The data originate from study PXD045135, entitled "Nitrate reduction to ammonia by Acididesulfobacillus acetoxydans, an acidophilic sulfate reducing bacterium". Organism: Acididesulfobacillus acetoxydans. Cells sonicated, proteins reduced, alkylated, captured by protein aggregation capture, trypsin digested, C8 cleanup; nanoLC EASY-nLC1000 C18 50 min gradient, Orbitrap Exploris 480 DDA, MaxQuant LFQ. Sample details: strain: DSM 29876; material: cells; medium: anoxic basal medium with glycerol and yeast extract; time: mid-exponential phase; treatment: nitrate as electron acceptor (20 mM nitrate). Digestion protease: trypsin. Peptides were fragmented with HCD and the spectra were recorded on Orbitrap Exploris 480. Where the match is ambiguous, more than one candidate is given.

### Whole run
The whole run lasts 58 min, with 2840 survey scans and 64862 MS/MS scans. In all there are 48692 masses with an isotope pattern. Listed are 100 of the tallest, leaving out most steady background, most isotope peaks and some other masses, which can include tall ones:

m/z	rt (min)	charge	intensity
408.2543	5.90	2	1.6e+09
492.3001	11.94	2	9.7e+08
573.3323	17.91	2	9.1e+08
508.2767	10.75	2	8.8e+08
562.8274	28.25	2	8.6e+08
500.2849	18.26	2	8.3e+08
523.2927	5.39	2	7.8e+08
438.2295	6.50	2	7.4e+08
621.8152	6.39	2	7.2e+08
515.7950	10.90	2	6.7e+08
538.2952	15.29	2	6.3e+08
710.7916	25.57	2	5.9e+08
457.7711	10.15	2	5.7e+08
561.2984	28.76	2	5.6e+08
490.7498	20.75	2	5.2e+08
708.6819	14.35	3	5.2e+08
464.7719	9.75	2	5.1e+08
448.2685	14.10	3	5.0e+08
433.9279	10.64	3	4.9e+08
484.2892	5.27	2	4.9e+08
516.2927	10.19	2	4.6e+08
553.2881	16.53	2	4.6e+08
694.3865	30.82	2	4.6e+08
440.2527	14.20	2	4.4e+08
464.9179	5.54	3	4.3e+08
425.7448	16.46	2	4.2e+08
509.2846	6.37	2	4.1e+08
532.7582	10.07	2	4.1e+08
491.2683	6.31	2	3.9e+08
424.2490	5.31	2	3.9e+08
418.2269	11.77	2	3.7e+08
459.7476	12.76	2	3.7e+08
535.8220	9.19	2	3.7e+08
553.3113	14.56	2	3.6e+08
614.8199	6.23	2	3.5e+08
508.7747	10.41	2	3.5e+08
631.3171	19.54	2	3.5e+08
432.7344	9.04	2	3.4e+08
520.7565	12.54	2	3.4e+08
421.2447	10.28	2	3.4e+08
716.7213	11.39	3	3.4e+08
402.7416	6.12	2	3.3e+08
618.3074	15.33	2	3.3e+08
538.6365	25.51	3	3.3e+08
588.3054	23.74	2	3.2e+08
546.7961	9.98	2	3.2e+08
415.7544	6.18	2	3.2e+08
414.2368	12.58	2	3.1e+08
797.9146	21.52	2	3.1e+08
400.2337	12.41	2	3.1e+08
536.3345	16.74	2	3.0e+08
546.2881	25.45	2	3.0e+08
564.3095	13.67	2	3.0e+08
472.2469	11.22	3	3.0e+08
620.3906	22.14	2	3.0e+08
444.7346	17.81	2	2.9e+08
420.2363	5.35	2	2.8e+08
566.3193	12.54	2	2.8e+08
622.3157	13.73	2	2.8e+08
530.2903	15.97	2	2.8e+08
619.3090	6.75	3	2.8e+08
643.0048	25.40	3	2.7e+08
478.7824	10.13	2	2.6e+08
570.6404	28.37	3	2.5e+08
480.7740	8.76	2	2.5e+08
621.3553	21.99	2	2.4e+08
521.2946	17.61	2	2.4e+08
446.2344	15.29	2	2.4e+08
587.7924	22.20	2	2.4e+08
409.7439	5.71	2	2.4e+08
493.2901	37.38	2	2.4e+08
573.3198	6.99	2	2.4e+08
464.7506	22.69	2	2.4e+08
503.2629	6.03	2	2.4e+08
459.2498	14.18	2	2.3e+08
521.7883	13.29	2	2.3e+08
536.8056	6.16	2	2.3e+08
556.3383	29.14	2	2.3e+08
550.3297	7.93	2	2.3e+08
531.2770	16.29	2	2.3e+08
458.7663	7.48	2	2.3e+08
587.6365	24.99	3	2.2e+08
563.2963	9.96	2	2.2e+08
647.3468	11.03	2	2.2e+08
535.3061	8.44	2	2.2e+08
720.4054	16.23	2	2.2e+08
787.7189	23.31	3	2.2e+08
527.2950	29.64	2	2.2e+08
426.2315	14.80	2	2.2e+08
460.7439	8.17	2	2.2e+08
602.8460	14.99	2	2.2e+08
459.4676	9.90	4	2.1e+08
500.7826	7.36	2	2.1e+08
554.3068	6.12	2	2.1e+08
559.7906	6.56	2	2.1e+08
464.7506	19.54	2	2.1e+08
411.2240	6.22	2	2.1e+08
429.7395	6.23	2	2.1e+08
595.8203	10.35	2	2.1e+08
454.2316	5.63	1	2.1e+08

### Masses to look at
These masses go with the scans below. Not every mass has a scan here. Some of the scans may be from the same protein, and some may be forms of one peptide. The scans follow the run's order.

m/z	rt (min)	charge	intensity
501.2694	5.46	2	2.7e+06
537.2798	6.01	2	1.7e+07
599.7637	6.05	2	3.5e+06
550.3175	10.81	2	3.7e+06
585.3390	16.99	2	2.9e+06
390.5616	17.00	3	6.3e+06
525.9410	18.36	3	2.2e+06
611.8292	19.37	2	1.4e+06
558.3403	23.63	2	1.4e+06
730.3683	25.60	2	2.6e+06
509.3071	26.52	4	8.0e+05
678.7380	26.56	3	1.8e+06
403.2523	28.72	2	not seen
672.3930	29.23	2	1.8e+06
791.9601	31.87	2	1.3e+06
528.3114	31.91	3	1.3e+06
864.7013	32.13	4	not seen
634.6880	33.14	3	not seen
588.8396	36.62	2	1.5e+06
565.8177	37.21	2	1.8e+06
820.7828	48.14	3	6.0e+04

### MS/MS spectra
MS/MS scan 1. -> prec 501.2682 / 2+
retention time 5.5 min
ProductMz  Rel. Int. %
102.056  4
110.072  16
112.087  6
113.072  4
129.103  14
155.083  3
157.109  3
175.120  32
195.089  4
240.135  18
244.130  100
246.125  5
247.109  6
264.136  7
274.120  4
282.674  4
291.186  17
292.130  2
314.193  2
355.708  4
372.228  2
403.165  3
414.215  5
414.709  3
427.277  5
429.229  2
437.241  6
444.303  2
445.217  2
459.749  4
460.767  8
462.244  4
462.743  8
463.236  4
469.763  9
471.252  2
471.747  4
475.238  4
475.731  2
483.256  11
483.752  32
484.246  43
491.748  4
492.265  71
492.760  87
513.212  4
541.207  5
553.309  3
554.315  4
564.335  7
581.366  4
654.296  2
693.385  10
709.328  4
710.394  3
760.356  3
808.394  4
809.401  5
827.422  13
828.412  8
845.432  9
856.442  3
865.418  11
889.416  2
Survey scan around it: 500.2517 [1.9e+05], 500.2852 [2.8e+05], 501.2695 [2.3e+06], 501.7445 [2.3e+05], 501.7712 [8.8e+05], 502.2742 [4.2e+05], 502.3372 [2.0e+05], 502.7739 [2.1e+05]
Annotated peaks: {"175.120": "y1 +R", "444.303": "y3 +LR", "581.366": "y4 +H", "291.186": "y4²⁺", "355.708": "y5²⁺ +E", "437.241": "y6²⁺ +Y", "292.130": "b2 +QY", "827.422": "b6", "414.215": "b6²⁺", "157.109": "y1-H2O", "314.193": "y2-NH3", "427.277": "y3-NH3", "564.335": "y4-NH3", "282.674": "y4-NH3²⁺", "693.385": "y5-NH3", "856.442": "y6-NH3", "274.120": "b2-H2O", "403.165": "b3-H2O", "541.207": "b4-NH3", "654.296": "b5-NH3", "809.401": "b6-H2O", "264.136": "a2", "492.265": "precursor-H2O²⁺", "492.760": "precursor-NH3²⁺", "102.056": "immonium E", "110.072": "immonium H", "112.087": "immonium R-NH3"}
Best match: QYEHLRR
Confidence: very high

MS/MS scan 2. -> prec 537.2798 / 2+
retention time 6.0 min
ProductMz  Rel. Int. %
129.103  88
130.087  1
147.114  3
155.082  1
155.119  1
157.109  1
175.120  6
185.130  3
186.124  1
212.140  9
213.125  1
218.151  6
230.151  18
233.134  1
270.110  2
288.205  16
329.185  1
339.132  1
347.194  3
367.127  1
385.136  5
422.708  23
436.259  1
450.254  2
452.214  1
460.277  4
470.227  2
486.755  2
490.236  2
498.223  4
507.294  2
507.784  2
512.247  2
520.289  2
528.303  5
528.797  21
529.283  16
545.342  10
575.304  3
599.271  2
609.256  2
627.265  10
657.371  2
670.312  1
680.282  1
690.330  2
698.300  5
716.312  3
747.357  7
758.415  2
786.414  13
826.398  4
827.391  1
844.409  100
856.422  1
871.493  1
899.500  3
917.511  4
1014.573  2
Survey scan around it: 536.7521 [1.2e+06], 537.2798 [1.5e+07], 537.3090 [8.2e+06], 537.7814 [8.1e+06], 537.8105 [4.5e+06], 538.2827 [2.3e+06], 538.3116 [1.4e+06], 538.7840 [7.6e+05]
Annotated peaks: {"147.114": "y1 +K", "218.151": "y2 +A", "347.194": "y3 +E", "460.277": "y4 +L", "575.304": "y5 +D", "690.330": "y6 +D", "747.357": "y7 +G", "844.409": "y8 +P", "422.708": "y8²⁺", "486.755": "y9²⁺ +K", "230.151": "b2 +TK", "129.103": "y1-H2O", "130.087": "y1-NH3", "329.185": "y3-H2O", "826.398": "y8-H2O", "827.391": "y8-NH3", "212.140": "b2-H2O", "213.125": "b2-NH3", "155.082": "internal PG", "270.110": "internal PGD", "385.136": "internal PGDD", "498.223": "internal PGDDL", "627.265": "internal PGDDLE"}
Best match: TKPGDDLEAK
Confidence: very high

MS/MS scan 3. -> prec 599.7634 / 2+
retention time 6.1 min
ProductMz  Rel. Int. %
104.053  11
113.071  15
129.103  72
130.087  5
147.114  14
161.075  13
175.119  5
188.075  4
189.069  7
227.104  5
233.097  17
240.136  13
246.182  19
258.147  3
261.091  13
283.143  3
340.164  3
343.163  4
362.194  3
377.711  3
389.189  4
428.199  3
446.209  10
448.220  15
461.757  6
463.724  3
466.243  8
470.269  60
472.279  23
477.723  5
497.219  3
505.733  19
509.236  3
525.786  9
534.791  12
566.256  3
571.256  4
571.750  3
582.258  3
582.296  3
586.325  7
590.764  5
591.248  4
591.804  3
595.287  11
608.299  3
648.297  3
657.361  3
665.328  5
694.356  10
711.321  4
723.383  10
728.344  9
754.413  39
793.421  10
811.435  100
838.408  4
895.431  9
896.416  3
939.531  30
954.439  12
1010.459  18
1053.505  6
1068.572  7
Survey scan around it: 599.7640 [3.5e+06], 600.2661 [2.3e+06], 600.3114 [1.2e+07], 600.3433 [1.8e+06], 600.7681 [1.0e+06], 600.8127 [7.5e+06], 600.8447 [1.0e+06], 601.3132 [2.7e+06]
Annotated peaks: {"175.119": "y1 +R", "466.243": "y3 +YQ", "595.287": "y4 +E", "723.383": "y5 +K", "362.194": "y5²⁺", "838.408": "y6 +D", "895.431": "y7 +G", "448.220": "y7²⁺", "1010.459": "y8 +D", "505.733": "y8²⁺", "571.256": "y9²⁺ +M", "189.069": "b2 +GM", "497.219": "y8-NH3²⁺", "161.075": "a2", "590.764": "precursor-H2O²⁺", "591.248": "precursor-NH3²⁺", "104.053": "immonium M"}
Best match: GMDGDKEYQR
Confidence: very high
Likely co-fragmented peptide: MEKGPANPEVK [z=2] - y1 147.114, y2 246.182, b2 261.091, b3 389.189, b4 446.209, y4 472.279, y5 586.325, y6 657.361, b7 728.344, y7 754.413, y8 811.435, y9 939.531, b9 954.439, b10 1053.505, y10 1068.572

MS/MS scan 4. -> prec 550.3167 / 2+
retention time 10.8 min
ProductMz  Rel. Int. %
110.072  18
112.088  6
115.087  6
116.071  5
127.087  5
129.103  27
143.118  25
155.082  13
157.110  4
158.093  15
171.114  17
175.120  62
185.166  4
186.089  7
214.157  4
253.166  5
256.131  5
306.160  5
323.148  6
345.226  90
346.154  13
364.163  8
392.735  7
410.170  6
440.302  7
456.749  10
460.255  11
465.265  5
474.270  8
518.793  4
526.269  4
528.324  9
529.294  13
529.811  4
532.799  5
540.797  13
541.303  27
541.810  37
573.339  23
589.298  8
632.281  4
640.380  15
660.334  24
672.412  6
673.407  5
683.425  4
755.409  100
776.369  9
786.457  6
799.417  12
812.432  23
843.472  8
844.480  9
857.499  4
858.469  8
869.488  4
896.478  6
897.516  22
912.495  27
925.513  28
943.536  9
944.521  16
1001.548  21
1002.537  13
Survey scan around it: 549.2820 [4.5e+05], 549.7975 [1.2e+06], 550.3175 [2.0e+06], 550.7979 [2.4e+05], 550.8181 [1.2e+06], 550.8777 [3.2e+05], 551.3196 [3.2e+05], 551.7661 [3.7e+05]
Annotated peaks: {"175.120": "y1 +R", "345.226": "y3 +GL", "460.255": "y4 +D", "589.298": "y5 +E", "660.334": "y6 +A", "465.265": "y8²⁺ +LR", "171.114": "b2 +AV", "440.302": "b4 +LR", "640.380": "b6 +AE", "755.409": "b7 +D", "812.432": "b8 +G", "925.513": "b9 +L", "157.110": "y1-H2O", "158.093": "y1-NH3", "799.417": "y7-NH3", "912.495": "y8-NH3", "456.749": "y8-NH3²⁺", "143.118": "a2", "897.516": "a9", "541.810": "precursor-NH3²⁺", "112.088": "immonium R-NH3"}
Best match: AVLRAEDGLR
Confidence: very high

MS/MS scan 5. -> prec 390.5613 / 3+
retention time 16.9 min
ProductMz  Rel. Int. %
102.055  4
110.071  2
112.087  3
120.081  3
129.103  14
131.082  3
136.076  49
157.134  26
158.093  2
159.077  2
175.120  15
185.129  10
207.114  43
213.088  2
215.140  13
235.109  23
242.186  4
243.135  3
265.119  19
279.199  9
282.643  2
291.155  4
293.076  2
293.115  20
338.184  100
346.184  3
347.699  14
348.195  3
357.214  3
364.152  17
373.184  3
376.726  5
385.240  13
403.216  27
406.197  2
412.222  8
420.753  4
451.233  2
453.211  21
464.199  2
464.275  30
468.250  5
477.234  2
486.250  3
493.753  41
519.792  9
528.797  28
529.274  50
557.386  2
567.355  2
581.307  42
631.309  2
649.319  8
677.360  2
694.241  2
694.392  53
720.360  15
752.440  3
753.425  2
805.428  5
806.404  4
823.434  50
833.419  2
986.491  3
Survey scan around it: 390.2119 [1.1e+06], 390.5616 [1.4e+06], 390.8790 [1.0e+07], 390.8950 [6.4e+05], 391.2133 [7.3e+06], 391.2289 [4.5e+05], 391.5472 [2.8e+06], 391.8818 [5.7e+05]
Annotated peaks: {"175.120": "y1 +R", "557.386": "y4 +LLR", "279.199": "y4²⁺", "385.240": "y6²⁺ +PD", "420.753": "y7²⁺ +A", "464.275": "y8²⁺ +S", "528.797": "y9²⁺ +E", "243.135": "b2 +IE", "158.093": "y1-NH3", "752.440": "y6-NH3", "376.726": "y6-NH3²⁺", "519.792": "y9-H2O²⁺", "215.140": "a2", "102.055": "immonium E", "112.087": "immonium R-NH3"}
Best match: IESAPDLLRR
Confidence: very high
Likely co-fragmented peptide: LAYEIKDYR [z=3] - b2 185.129, y2 338.184, b3 348.195, y3 453.211, b4 477.234, y4 581.307, y5 694.392, y6 823.434

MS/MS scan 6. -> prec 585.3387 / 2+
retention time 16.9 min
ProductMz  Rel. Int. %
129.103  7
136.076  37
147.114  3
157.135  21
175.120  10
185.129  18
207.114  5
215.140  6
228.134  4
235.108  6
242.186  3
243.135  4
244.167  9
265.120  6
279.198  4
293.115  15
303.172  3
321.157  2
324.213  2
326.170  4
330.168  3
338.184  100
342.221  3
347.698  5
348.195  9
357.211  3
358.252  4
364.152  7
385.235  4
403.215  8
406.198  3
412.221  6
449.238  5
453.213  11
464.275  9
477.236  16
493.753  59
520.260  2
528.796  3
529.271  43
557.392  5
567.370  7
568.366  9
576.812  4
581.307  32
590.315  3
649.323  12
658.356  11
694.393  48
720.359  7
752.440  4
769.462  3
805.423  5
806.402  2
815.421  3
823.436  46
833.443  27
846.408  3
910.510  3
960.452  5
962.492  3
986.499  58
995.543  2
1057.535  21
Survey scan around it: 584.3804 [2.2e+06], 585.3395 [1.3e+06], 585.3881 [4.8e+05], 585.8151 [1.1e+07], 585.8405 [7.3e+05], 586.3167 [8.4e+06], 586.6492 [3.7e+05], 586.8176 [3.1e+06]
Same neutral mass as scan 5, at another charge and at about the same time. Shared peaks include scan 5's b2, y1, y4, y6²⁺, y8²⁺ and y9²⁺.
Annotated peaks: {"175.120": "y1 +R", "557.392": "y4 +LLR", "385.235": "y6²⁺ +PD", "464.275": "y8²⁺ +SA", "528.796": "y9²⁺ +E", "243.135": "b2 +IE", "330.168": "b3 +S", "752.440": "y6-NH3", "910.510": "y8-NH3", "215.140": "a2"}
Best match: IESAPDLLRR
Confidence: high
Likely co-fragmented peptide: LAYEIKDYR [z=2] - b2 185.129, y2 338.184, b3 348.195, y3 453.213, b4 477.236, y4 581.307, y5 694.393, y6 823.436, b7 833.443, y7 986.499, y8 1057.535

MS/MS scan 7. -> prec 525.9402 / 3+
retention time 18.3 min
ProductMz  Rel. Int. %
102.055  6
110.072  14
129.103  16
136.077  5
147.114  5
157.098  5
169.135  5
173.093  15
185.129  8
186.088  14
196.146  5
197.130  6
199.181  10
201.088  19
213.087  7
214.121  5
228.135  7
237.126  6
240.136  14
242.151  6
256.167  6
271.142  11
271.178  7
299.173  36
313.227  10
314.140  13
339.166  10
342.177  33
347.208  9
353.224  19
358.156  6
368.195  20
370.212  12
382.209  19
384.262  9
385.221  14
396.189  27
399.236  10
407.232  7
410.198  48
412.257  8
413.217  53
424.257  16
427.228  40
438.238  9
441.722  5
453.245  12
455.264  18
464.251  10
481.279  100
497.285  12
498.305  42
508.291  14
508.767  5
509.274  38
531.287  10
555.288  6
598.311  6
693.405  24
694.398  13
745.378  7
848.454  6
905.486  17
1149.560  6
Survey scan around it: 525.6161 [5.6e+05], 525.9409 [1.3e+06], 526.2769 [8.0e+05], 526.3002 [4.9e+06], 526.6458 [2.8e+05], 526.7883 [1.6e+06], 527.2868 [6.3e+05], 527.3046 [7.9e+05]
Annotated peaks: {"147.114": "y1 +K", "497.285": "y5", "693.405": "y7 +PV", "347.208": "y7²⁺", "905.486": "y9 +PD", "453.245": "y9²⁺", "1149.560": "y11 +DE", "201.088": "b2 +AE", "129.103": "y1-H2O", "508.767": "y10-H2O²⁺", "173.093": "a2", "102.055": "immonium E", "110.072": "immonium H"}
Best match: AELIDEPDPVAAAHK
Confidence: high

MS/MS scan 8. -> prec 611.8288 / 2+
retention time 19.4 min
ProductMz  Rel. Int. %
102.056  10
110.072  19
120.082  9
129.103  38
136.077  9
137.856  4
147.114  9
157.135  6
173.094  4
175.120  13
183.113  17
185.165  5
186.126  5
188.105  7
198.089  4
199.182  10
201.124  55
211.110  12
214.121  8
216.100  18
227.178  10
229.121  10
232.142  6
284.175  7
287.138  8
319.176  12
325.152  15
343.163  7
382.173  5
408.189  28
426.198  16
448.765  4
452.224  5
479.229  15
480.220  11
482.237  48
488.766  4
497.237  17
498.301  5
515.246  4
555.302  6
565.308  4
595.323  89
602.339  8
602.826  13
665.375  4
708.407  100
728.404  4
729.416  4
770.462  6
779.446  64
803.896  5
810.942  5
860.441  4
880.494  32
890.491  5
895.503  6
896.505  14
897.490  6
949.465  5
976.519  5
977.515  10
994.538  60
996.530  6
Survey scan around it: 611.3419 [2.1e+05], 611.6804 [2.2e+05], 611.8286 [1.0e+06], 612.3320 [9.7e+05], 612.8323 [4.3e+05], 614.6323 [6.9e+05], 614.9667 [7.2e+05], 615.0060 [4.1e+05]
Annotated peaks: {"175.120": "y1 +R", "232.142": "y2 +G", "319.176": "y3 +S", "482.237": "y4 +Y", "595.323": "y5 +I", "708.407": "y6 +I", "779.446": "y7 +A", "880.494": "y8 +T", "994.538": "y9 +N", "229.121": "b2 +EV", "343.163": "b3 +N", "515.246": "b5 +TA", "976.519": "y9-H2O", "977.515": "y9-NH3", "488.766": "y9-H2O²⁺", "211.110": "b2-H2O", "325.152": "b3-H2O", "426.198": "b4-H2O", "497.237": "b5-H2O", "102.056": "a1", "201.124": "a2", "602.826": "precursor-H2O²⁺", "173.094": "internal TA", "186.126": "internal VN-CO", "188.105": "internal NT-CO", "198.089": "internal NT-H2O", "199.182": "internal II-CO", "214.121": "internal VN", "216.100": "internal NT", "227.178": "internal II", "287.138": "internal NTA", "136.077": "immonium Y"}
Best match: EVNTAIIYSGR
Confidence: very high

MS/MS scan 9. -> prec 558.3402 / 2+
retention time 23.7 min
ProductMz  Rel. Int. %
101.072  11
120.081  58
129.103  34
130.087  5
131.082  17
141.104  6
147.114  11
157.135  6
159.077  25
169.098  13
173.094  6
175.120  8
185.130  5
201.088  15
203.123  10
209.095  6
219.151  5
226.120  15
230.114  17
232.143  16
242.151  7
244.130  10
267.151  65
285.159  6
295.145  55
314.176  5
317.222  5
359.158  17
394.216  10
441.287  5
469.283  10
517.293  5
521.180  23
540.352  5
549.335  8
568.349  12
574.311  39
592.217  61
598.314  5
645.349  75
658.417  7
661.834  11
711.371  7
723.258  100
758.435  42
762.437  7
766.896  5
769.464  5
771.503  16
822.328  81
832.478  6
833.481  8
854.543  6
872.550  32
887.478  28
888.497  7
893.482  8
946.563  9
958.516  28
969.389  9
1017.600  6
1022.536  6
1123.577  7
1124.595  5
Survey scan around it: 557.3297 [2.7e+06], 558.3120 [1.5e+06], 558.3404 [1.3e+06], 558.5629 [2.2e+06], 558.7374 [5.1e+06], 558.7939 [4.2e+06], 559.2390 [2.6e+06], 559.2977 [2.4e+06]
Annotated peaks: {"147.114": "y1 +K", "317.222": "y3 +GL", "658.417": "y6 +EVL", "771.503": "y7 +L", "872.550": "y8 +T", "244.130": "b2 +DK", "129.103": "y1-H2O", "130.087": "y1-NH3", "854.543": "y8-H2O", "226.120": "b2-H2O", "549.335": "precursor-H2O²⁺"}
Best match: DKTLEVLGLK
Confidence: high
Likely co-fragmented peptide: SAAEIAGWGVR [z=2] - b2 159.077, y1 175.120, b3 230.114, b4 359.158, y4 517.293, y5 574.311, y6 645.349, y7 758.435, y8 887.478, y9 958.516

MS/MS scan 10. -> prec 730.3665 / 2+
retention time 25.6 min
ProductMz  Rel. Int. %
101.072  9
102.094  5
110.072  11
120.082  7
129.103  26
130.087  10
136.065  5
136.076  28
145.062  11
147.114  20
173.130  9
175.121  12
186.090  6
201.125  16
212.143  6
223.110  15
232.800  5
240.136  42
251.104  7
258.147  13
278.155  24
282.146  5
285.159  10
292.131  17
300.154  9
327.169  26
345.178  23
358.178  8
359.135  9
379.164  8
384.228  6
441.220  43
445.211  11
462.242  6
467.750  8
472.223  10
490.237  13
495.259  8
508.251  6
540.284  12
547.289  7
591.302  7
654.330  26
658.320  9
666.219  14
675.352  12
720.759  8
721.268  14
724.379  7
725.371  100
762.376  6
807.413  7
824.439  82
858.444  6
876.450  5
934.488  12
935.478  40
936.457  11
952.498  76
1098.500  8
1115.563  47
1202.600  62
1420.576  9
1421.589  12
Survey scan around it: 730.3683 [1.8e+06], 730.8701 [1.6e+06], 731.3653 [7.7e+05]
Annotated peaks: {"147.114": "y1 +K", "278.155": "y2 +M", "441.220": "y3 +Y", "540.284": "y4 +V", "654.330": "y5 +N", "725.371": "y6 +A", "824.439": "y7 +V", "952.498": "y8 +Q", "1115.563": "y9 +Y", "1202.600": "y10 +S", "145.062": "b2 +GS", "258.147": "b3 +L", "345.178": "b4 +S", "129.103": "y1-H2O", "130.087": "y1-NH3", "807.413": "y7-NH3", "935.478": "y8-NH3", "240.136": "b3-H2O", "327.169": "b4-H2O", "490.237": "b5-H2O", "173.130": "internal SL-CO", "186.090": "internal AN", "201.125": "internal SL", "223.110": "internal SY-CO", "251.104": "internal SY", "285.159": "internal VAN", "292.131": "internal YQ", "379.164": "internal SYQ", "384.228": "internal VANV", "101.072": "immonium Q", "136.076": "immonium Y"}
Best match: GSLSYQVANVYMK
Confidence: very high

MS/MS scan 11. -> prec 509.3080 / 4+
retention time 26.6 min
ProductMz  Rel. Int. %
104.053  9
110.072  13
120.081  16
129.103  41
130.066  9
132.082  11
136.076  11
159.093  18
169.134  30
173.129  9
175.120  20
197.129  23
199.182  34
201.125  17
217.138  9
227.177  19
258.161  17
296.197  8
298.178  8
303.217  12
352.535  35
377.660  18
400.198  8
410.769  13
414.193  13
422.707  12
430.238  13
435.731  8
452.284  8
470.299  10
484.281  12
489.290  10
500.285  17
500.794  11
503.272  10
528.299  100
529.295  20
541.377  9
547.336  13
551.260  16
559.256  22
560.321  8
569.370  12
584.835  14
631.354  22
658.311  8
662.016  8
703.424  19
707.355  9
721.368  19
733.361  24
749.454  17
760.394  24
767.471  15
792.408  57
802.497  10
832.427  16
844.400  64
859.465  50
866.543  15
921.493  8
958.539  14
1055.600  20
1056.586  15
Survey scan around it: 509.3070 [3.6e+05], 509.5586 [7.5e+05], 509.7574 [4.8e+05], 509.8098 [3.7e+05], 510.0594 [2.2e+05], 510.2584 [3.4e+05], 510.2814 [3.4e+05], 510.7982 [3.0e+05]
Annotated peaks: {"175.120": "y1 +R", "303.217": "y2 +K", "560.321": "y4 +QE", "631.354": "y5 +A", "760.394": "y6 +E", "859.465": "y7 +V", "430.238": "y7²⁺", "958.539": "y8 +V", "1055.600": "y9 +P", "528.299": "y9²⁺", "352.535": "y9³⁺", "584.835": "y10²⁺ +L", "489.290": "y13³⁺ +PTV", "470.299": "b4", "569.370": "b5 +V", "767.471": "b7 +PT", "866.543": "b8 +V", "452.284": "b4-H2O", "749.454": "b7-H2O", "541.377": "a5", "296.197": "internal PVV", "298.178": "internal VPT"}
Best match: IKDIVPTVLPVVEAQEKR
Confidence: very high

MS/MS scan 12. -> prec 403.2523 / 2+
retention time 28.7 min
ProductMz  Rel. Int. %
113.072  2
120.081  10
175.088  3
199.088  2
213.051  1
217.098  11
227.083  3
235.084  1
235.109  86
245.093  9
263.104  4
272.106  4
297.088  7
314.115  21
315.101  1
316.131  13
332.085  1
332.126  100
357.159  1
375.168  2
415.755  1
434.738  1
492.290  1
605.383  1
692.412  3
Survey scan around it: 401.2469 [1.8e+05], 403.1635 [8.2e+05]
Annotated peaks: {"492.290": "y4", "605.383": "y5 +L", "692.412": "y6 +S", "120.081": "immonium F"}
Best match: ISLLFGR
Confidence: high

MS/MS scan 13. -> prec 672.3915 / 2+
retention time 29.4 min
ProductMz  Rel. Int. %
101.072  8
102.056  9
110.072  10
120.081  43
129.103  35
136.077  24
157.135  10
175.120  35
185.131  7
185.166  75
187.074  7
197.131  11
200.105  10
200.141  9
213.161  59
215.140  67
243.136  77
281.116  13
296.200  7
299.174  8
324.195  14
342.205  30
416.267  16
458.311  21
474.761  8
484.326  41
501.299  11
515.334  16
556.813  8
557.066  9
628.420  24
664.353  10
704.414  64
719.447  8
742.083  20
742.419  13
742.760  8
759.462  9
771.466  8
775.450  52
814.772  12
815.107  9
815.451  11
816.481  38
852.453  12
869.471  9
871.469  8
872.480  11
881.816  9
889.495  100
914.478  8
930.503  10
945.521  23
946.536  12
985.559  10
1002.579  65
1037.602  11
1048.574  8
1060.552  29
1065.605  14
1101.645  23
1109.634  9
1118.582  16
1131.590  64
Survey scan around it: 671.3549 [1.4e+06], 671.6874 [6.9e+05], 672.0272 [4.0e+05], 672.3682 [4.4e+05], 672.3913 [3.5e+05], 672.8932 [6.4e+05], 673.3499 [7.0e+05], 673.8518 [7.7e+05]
Annotated peaks: {"175.120": "y1 +R", "484.326": "y4 +PLV", "704.414": "y6 +GY", "775.450": "y7 +A", "889.495": "y8 +N", "1002.579": "y9 +L", "1101.645": "y10 +V", "243.136": "b2 +EI", "342.205": "b3 +V", "985.559": "y9-NH3", "324.195": "b3-H2O", "102.056": "a1", "215.140": "a2", "299.174": "internal LNA", "136.077": "immonium Y"}
Best match: EIVLNAGYPLVR
Confidence: very high
Likely co-fragmented peptide: VLADEGMLVQLR [z=2] - b2 213.161, y3 416.267, y4 515.334, y5 628.420, y6 759.462, y7 816.481, y8 945.521, y9 1060.552, y10 1131.590

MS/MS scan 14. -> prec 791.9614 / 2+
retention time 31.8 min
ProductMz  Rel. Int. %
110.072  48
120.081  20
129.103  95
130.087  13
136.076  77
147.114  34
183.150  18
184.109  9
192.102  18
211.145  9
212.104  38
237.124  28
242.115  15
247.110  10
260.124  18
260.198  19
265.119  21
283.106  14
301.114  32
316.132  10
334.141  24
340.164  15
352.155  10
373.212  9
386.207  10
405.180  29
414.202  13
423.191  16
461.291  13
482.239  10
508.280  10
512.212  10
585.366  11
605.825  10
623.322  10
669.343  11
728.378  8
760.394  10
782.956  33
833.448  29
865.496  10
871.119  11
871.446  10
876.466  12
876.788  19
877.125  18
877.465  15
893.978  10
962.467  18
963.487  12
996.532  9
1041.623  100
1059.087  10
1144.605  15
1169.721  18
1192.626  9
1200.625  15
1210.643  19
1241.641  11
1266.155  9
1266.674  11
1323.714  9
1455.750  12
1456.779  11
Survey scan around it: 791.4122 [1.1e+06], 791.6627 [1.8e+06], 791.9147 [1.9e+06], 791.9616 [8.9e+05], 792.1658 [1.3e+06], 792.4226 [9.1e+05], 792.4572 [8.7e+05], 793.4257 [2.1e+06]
Annotated peaks: {"147.114": "y1 +K", "260.198": "y2 +L", "1041.623": "y9", "1169.721": "y10 +K", "585.366": "y10²⁺", "301.114": "b3 +ENG", "414.202": "b4 +L", "1210.643": "b11", "605.825": "b11²⁺", "1323.714": "b12 +I", "129.103": "y1-H2O", "130.087": "y1-NH3", "283.106": "b3-H2O", "1192.626": "b11-H2O", "386.207": "a4", "782.956": "precursor-H2O²⁺"}
Best match: ENGLKPLSIEEILK
Confidence: high
Likely co-fragmented peptide: YTSALPNQGDLSLHPIGTGPFMFKEWKK [z=4] - b2 265.119, b3 352.155, b4 423.191, y3 461.291, y6 865.496, y12 1455.750

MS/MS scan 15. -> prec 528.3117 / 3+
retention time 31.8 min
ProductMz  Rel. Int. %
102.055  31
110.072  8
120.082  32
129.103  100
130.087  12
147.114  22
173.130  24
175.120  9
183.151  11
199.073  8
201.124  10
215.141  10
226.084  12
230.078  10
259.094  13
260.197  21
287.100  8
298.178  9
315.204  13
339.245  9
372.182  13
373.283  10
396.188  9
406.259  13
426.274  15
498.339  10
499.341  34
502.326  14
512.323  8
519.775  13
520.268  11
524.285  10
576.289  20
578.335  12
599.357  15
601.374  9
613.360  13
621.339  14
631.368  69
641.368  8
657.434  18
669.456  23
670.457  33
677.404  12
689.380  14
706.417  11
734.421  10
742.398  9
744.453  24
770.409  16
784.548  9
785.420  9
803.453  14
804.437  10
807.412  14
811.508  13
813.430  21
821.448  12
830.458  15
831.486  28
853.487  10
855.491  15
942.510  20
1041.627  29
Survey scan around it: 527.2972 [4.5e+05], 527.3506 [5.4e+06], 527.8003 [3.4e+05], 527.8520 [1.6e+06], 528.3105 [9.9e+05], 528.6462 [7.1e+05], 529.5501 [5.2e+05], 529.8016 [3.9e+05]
Same neutral mass as scan 14, at another charge and at about the same time. Shared peaks include scan 14's y1, y2 and y9.
Annotated peaks: {"147.114": "y1 +K", "260.197": "y2 +L", "373.283": "y3 +I", "502.326": "y4 +E", "631.368": "y5 +E", "744.453": "y6 +I", "831.486": "y7 +S", "1041.627": "y9 +PL", "129.103": "y1-H2O", "130.087": "y1-NH3", "613.360": "y5-H2O", "226.084": "b2-H2O", "396.188": "b4-H2O", "524.285": "b5-H2O", "621.339": "b6-H2O", "734.421": "b7-H2O", "821.448": "b8-H2O", "102.055": "a1", "298.178": "internal PLS", "426.274": "internal KPLS"}
Best match: ENGLKPLSIEEILK
Confidence: very high
Likely co-fragmented peptide: LRLEEEFGGEVEKVPVKR [z=4] - y1 175.120, y4 499.341, b4 512.323, b5 641.368, b6 770.409

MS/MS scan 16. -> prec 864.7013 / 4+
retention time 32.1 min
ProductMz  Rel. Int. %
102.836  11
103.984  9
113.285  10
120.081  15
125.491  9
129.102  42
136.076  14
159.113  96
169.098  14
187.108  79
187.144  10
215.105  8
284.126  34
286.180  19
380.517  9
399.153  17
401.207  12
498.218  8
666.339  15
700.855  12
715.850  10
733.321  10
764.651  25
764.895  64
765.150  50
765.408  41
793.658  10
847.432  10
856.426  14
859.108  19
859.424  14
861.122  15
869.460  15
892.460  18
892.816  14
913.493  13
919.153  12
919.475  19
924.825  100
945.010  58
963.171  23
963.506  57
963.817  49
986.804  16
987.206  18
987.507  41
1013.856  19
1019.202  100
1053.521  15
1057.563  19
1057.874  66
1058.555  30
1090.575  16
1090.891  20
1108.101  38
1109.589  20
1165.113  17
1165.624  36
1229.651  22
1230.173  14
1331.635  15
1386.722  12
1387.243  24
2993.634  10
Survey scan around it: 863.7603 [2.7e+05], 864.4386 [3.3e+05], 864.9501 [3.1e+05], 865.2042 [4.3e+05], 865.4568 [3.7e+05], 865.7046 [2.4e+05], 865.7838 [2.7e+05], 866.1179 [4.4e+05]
Annotated peaks: {"987.507": "y8", "945.010": "y16²⁺", "1108.101": "y19²⁺ +PTK", "1165.113": "y20²⁺ +N", "892.460": "y23³⁺ +AFQ", "1386.722": "y24²⁺ +P", "924.825": "y24³⁺", "963.171": "y25³⁺ +D", "1019.202": "y27³⁺ +PA", "1090.575": "y29³⁺ +VD", "187.108": "b2 +SV", "286.180": "b3 +V", "401.207": "b4 +D", "169.098": "b2-H2O", "159.113": "a2", "284.126": "internal DPA", "399.153": "internal DPAD", "120.081": "immonium F", "963.506": "y25³⁺ 13C", "1165.624": "y20²⁺ 13C"}
Best match: SVVDPADPAFQNPTKPVGPFFTREQAEELIR
Confidence: high

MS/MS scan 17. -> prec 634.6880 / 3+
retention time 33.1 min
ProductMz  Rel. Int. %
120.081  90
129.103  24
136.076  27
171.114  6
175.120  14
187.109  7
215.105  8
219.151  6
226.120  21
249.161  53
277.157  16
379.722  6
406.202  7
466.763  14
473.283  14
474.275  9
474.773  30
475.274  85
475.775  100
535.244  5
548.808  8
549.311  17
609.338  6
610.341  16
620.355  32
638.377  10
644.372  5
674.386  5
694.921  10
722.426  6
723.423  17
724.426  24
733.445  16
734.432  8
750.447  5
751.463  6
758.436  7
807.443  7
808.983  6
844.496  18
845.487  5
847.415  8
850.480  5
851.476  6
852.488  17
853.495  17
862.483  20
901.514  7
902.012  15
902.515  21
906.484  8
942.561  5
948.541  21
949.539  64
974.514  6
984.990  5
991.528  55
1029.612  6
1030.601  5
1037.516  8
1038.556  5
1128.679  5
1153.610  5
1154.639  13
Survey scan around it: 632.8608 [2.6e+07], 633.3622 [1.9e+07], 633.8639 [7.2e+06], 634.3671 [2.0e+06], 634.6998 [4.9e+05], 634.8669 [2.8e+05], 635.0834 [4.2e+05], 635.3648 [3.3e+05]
Annotated peaks: {"175.120": "y1 +R", "758.436": "y6", "379.722": "y6²⁺", "942.561": "y8 +AL", "847.415": "b7", "120.081": "immonium F"}
Best match: FRQDSVNLALSHLFVR
Confidence: high
Likely co-fragmented peptide: YIEELFALNR [z=2] - b2 277.157, b3 406.202, y4 473.283, b4 535.244, y5 620.355, y6 733.445, y7 862.483, y8 991.528

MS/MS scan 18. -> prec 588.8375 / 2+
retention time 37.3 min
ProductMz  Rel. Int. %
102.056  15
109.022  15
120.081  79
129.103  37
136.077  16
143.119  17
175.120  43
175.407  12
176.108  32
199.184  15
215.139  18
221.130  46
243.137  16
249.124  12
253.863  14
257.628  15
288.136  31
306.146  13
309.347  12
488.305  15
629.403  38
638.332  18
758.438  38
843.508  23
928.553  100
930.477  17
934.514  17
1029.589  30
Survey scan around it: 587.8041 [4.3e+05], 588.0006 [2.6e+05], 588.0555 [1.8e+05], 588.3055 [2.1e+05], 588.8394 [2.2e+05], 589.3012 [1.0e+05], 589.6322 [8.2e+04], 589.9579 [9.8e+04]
Annotated peaks: {"175.120": "y1 +R", "629.403": "y5", "758.438": "y6 +E", "928.553": "y8 +GL", "1029.589": "y9 +T", "249.124": "b2 +FT", "306.146": "b3 +G", "288.136": "b3-H2O", "221.130": "a2", "215.139": "internal LE-CO", "243.137": "internal LE", "102.056": "immonium E", "120.081": "immonium F"}
Best match: FTGLEVLLER
Confidence: very high

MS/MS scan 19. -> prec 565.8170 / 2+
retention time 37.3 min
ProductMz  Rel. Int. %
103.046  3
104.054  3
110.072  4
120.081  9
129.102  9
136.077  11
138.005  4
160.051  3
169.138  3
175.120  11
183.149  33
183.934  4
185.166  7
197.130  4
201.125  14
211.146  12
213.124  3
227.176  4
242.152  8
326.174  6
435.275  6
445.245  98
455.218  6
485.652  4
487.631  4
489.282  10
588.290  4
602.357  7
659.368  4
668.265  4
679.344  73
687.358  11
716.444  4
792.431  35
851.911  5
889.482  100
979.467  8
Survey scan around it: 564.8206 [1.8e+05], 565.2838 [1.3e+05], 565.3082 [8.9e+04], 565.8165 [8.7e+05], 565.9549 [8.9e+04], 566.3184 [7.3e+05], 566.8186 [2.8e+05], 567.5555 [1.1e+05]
Annotated peaks: {"175.120": "y1 +R", "435.275": "y3 +LF", "679.344": "y5 +DE", "792.431": "y6 +I", "889.482": "y7 +P", "445.245": "y7²⁺", "242.152": "b3 +AGL", "183.149": "internal LP-CO", "211.146": "internal LP", "326.174": "internal PID", "455.218": "internal PIDE", "120.081": "immonium F"}
Best match: AGLPIDELFR
Confidence: very high
Likely co-fragmented peptide: RGNPYVYELLSGLGR [z=3] - y5 489.282, b5 588.290, b6 687.358, b8 979.467

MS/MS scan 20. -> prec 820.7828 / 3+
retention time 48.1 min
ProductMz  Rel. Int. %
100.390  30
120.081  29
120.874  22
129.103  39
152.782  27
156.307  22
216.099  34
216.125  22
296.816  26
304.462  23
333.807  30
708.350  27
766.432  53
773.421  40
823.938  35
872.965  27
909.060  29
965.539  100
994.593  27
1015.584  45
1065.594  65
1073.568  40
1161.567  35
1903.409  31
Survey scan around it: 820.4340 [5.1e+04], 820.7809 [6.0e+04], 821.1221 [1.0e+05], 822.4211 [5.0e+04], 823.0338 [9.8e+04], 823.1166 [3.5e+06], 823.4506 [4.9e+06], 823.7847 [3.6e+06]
Annotated peaks: {"773.421": "y7", "1073.568": "y11", "823.938": "y16²⁺", "965.539": "y19²⁺ +GLI", "1065.594": "y21²⁺ +TV"}
Best match: MAQTVGLIDPLLIGSGVGIEDLAR plus a sodium ion in place of a proton (+21.982 Da), site not determined
Confidence: low

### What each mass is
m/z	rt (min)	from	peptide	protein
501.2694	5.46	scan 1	QYEHLRR	Aldolase-type TIM barrel (A0A8S0WIE4)
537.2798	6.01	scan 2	TKPGDDLEAK	Aldolase-type TIM barrel (A0A8S0WIE4)
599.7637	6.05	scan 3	GMDGDKEYQR	Lambda repressor-like, DNA-binding domain protein (A0A8S0WYM4)
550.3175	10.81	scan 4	AVLRAEDGLR	Phosphate acetyltransferase (A0A8S0WQP3)
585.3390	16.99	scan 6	IESAPDLLRR	Lambda repressor-like, DNA-binding domain protein (A0A8S0WYM4)
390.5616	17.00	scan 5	IESAPDLLRR	Lambda repressor-like, DNA-binding domain protein (A0A8S0WYM4)
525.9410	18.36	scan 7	AELIDEPDPVAAAHK	Phosphate acetyltransferase (A0A8S0WQP3)
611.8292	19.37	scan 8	EVNTAIIYSGR	Lambda repressor-like, DNA-binding domain protein (A0A8S0WYM4)
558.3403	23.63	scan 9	DKTLEVLGLK	Lambda repressor-like, DNA-binding domain protein (A0A8S0WYM4)
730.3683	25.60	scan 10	GSLSYQVANVYMK	Lambda repressor-like, DNA-binding domain protein (A0A8S0WYM4)
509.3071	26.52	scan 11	IKDIVPTVLPVVEAQEKR	Lambda repressor-like, DNA-binding domain protein (A0A8S0WYM4)
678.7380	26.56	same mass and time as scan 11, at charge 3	IKDIVPTVLPVVEAQEKR	Lambda repressor-like, DNA-binding domain protein (A0A8S0WYM4)
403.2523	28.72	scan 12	ISLLFGR	sbcD
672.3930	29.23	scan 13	EIVLNAGYPLVR	sbcD
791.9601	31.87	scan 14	ENGLKPLSIEEILK	Aldolase-type TIM barrel (A0A8S0WIE4)
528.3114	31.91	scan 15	ENGLKPLSIEEILK	Aldolase-type TIM barrel (A0A8S0WIE4)
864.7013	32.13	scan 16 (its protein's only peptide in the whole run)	SVVDPADPAFQNPTKPVGPFFTREQAEELIR	Carbamate kinase (A0A8S0W7M9) (rests on one peptide)
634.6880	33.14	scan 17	FRQDSVNLALSHLFVR	sbcD
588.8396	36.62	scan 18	FTGLEVLLER	Phosphate acetyltransferase (A0A8S0WQP3)
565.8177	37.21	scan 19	AGLPIDELFR	sbcD
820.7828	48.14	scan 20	MAQTVGLIDPLLIGSGVGIEDLAR plus a sodium ion in place of a proton (+21.982 Da), site not determined (only a guess)	Phosphate acetyltransferase (A0A8S0WQP3), if the peptide is right

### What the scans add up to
- Scans 1, 2, 14 and 15: 3 peptides of Aldolase-type TIM barrel (DEACI_4105, A0A8S0WIE4). These scans cover residues 79-92, 176-185 and 226-232 of its 344 residues.
- Scans 3, 5, 6, 8, 9, 10 and 11: 6 peptides of Lambda repressor-like, DNA-binding domain protein (DEACI_1504, A0A8S0WYM4). These scans cover residues 25-34, 38-55 and 98-141 of its 297 residues.
- Scans 4, 7 and 18: 3 peptides of Phosphate acetyltransferase (DEACI_0827, A0A8S0WQP3). These scans cover residues 3-12, 69-83 and 109-118 of its 303 residues. Scan 20 may belong here too.
- Scans 12, 13, 17 and 19: 4 peptides of Nuclease SbcCD subunit D (sbcD, A0A8S0WEC3). These scans cover residues 182-188, 193-208, 292-303 and 371-380 of its 420 residues.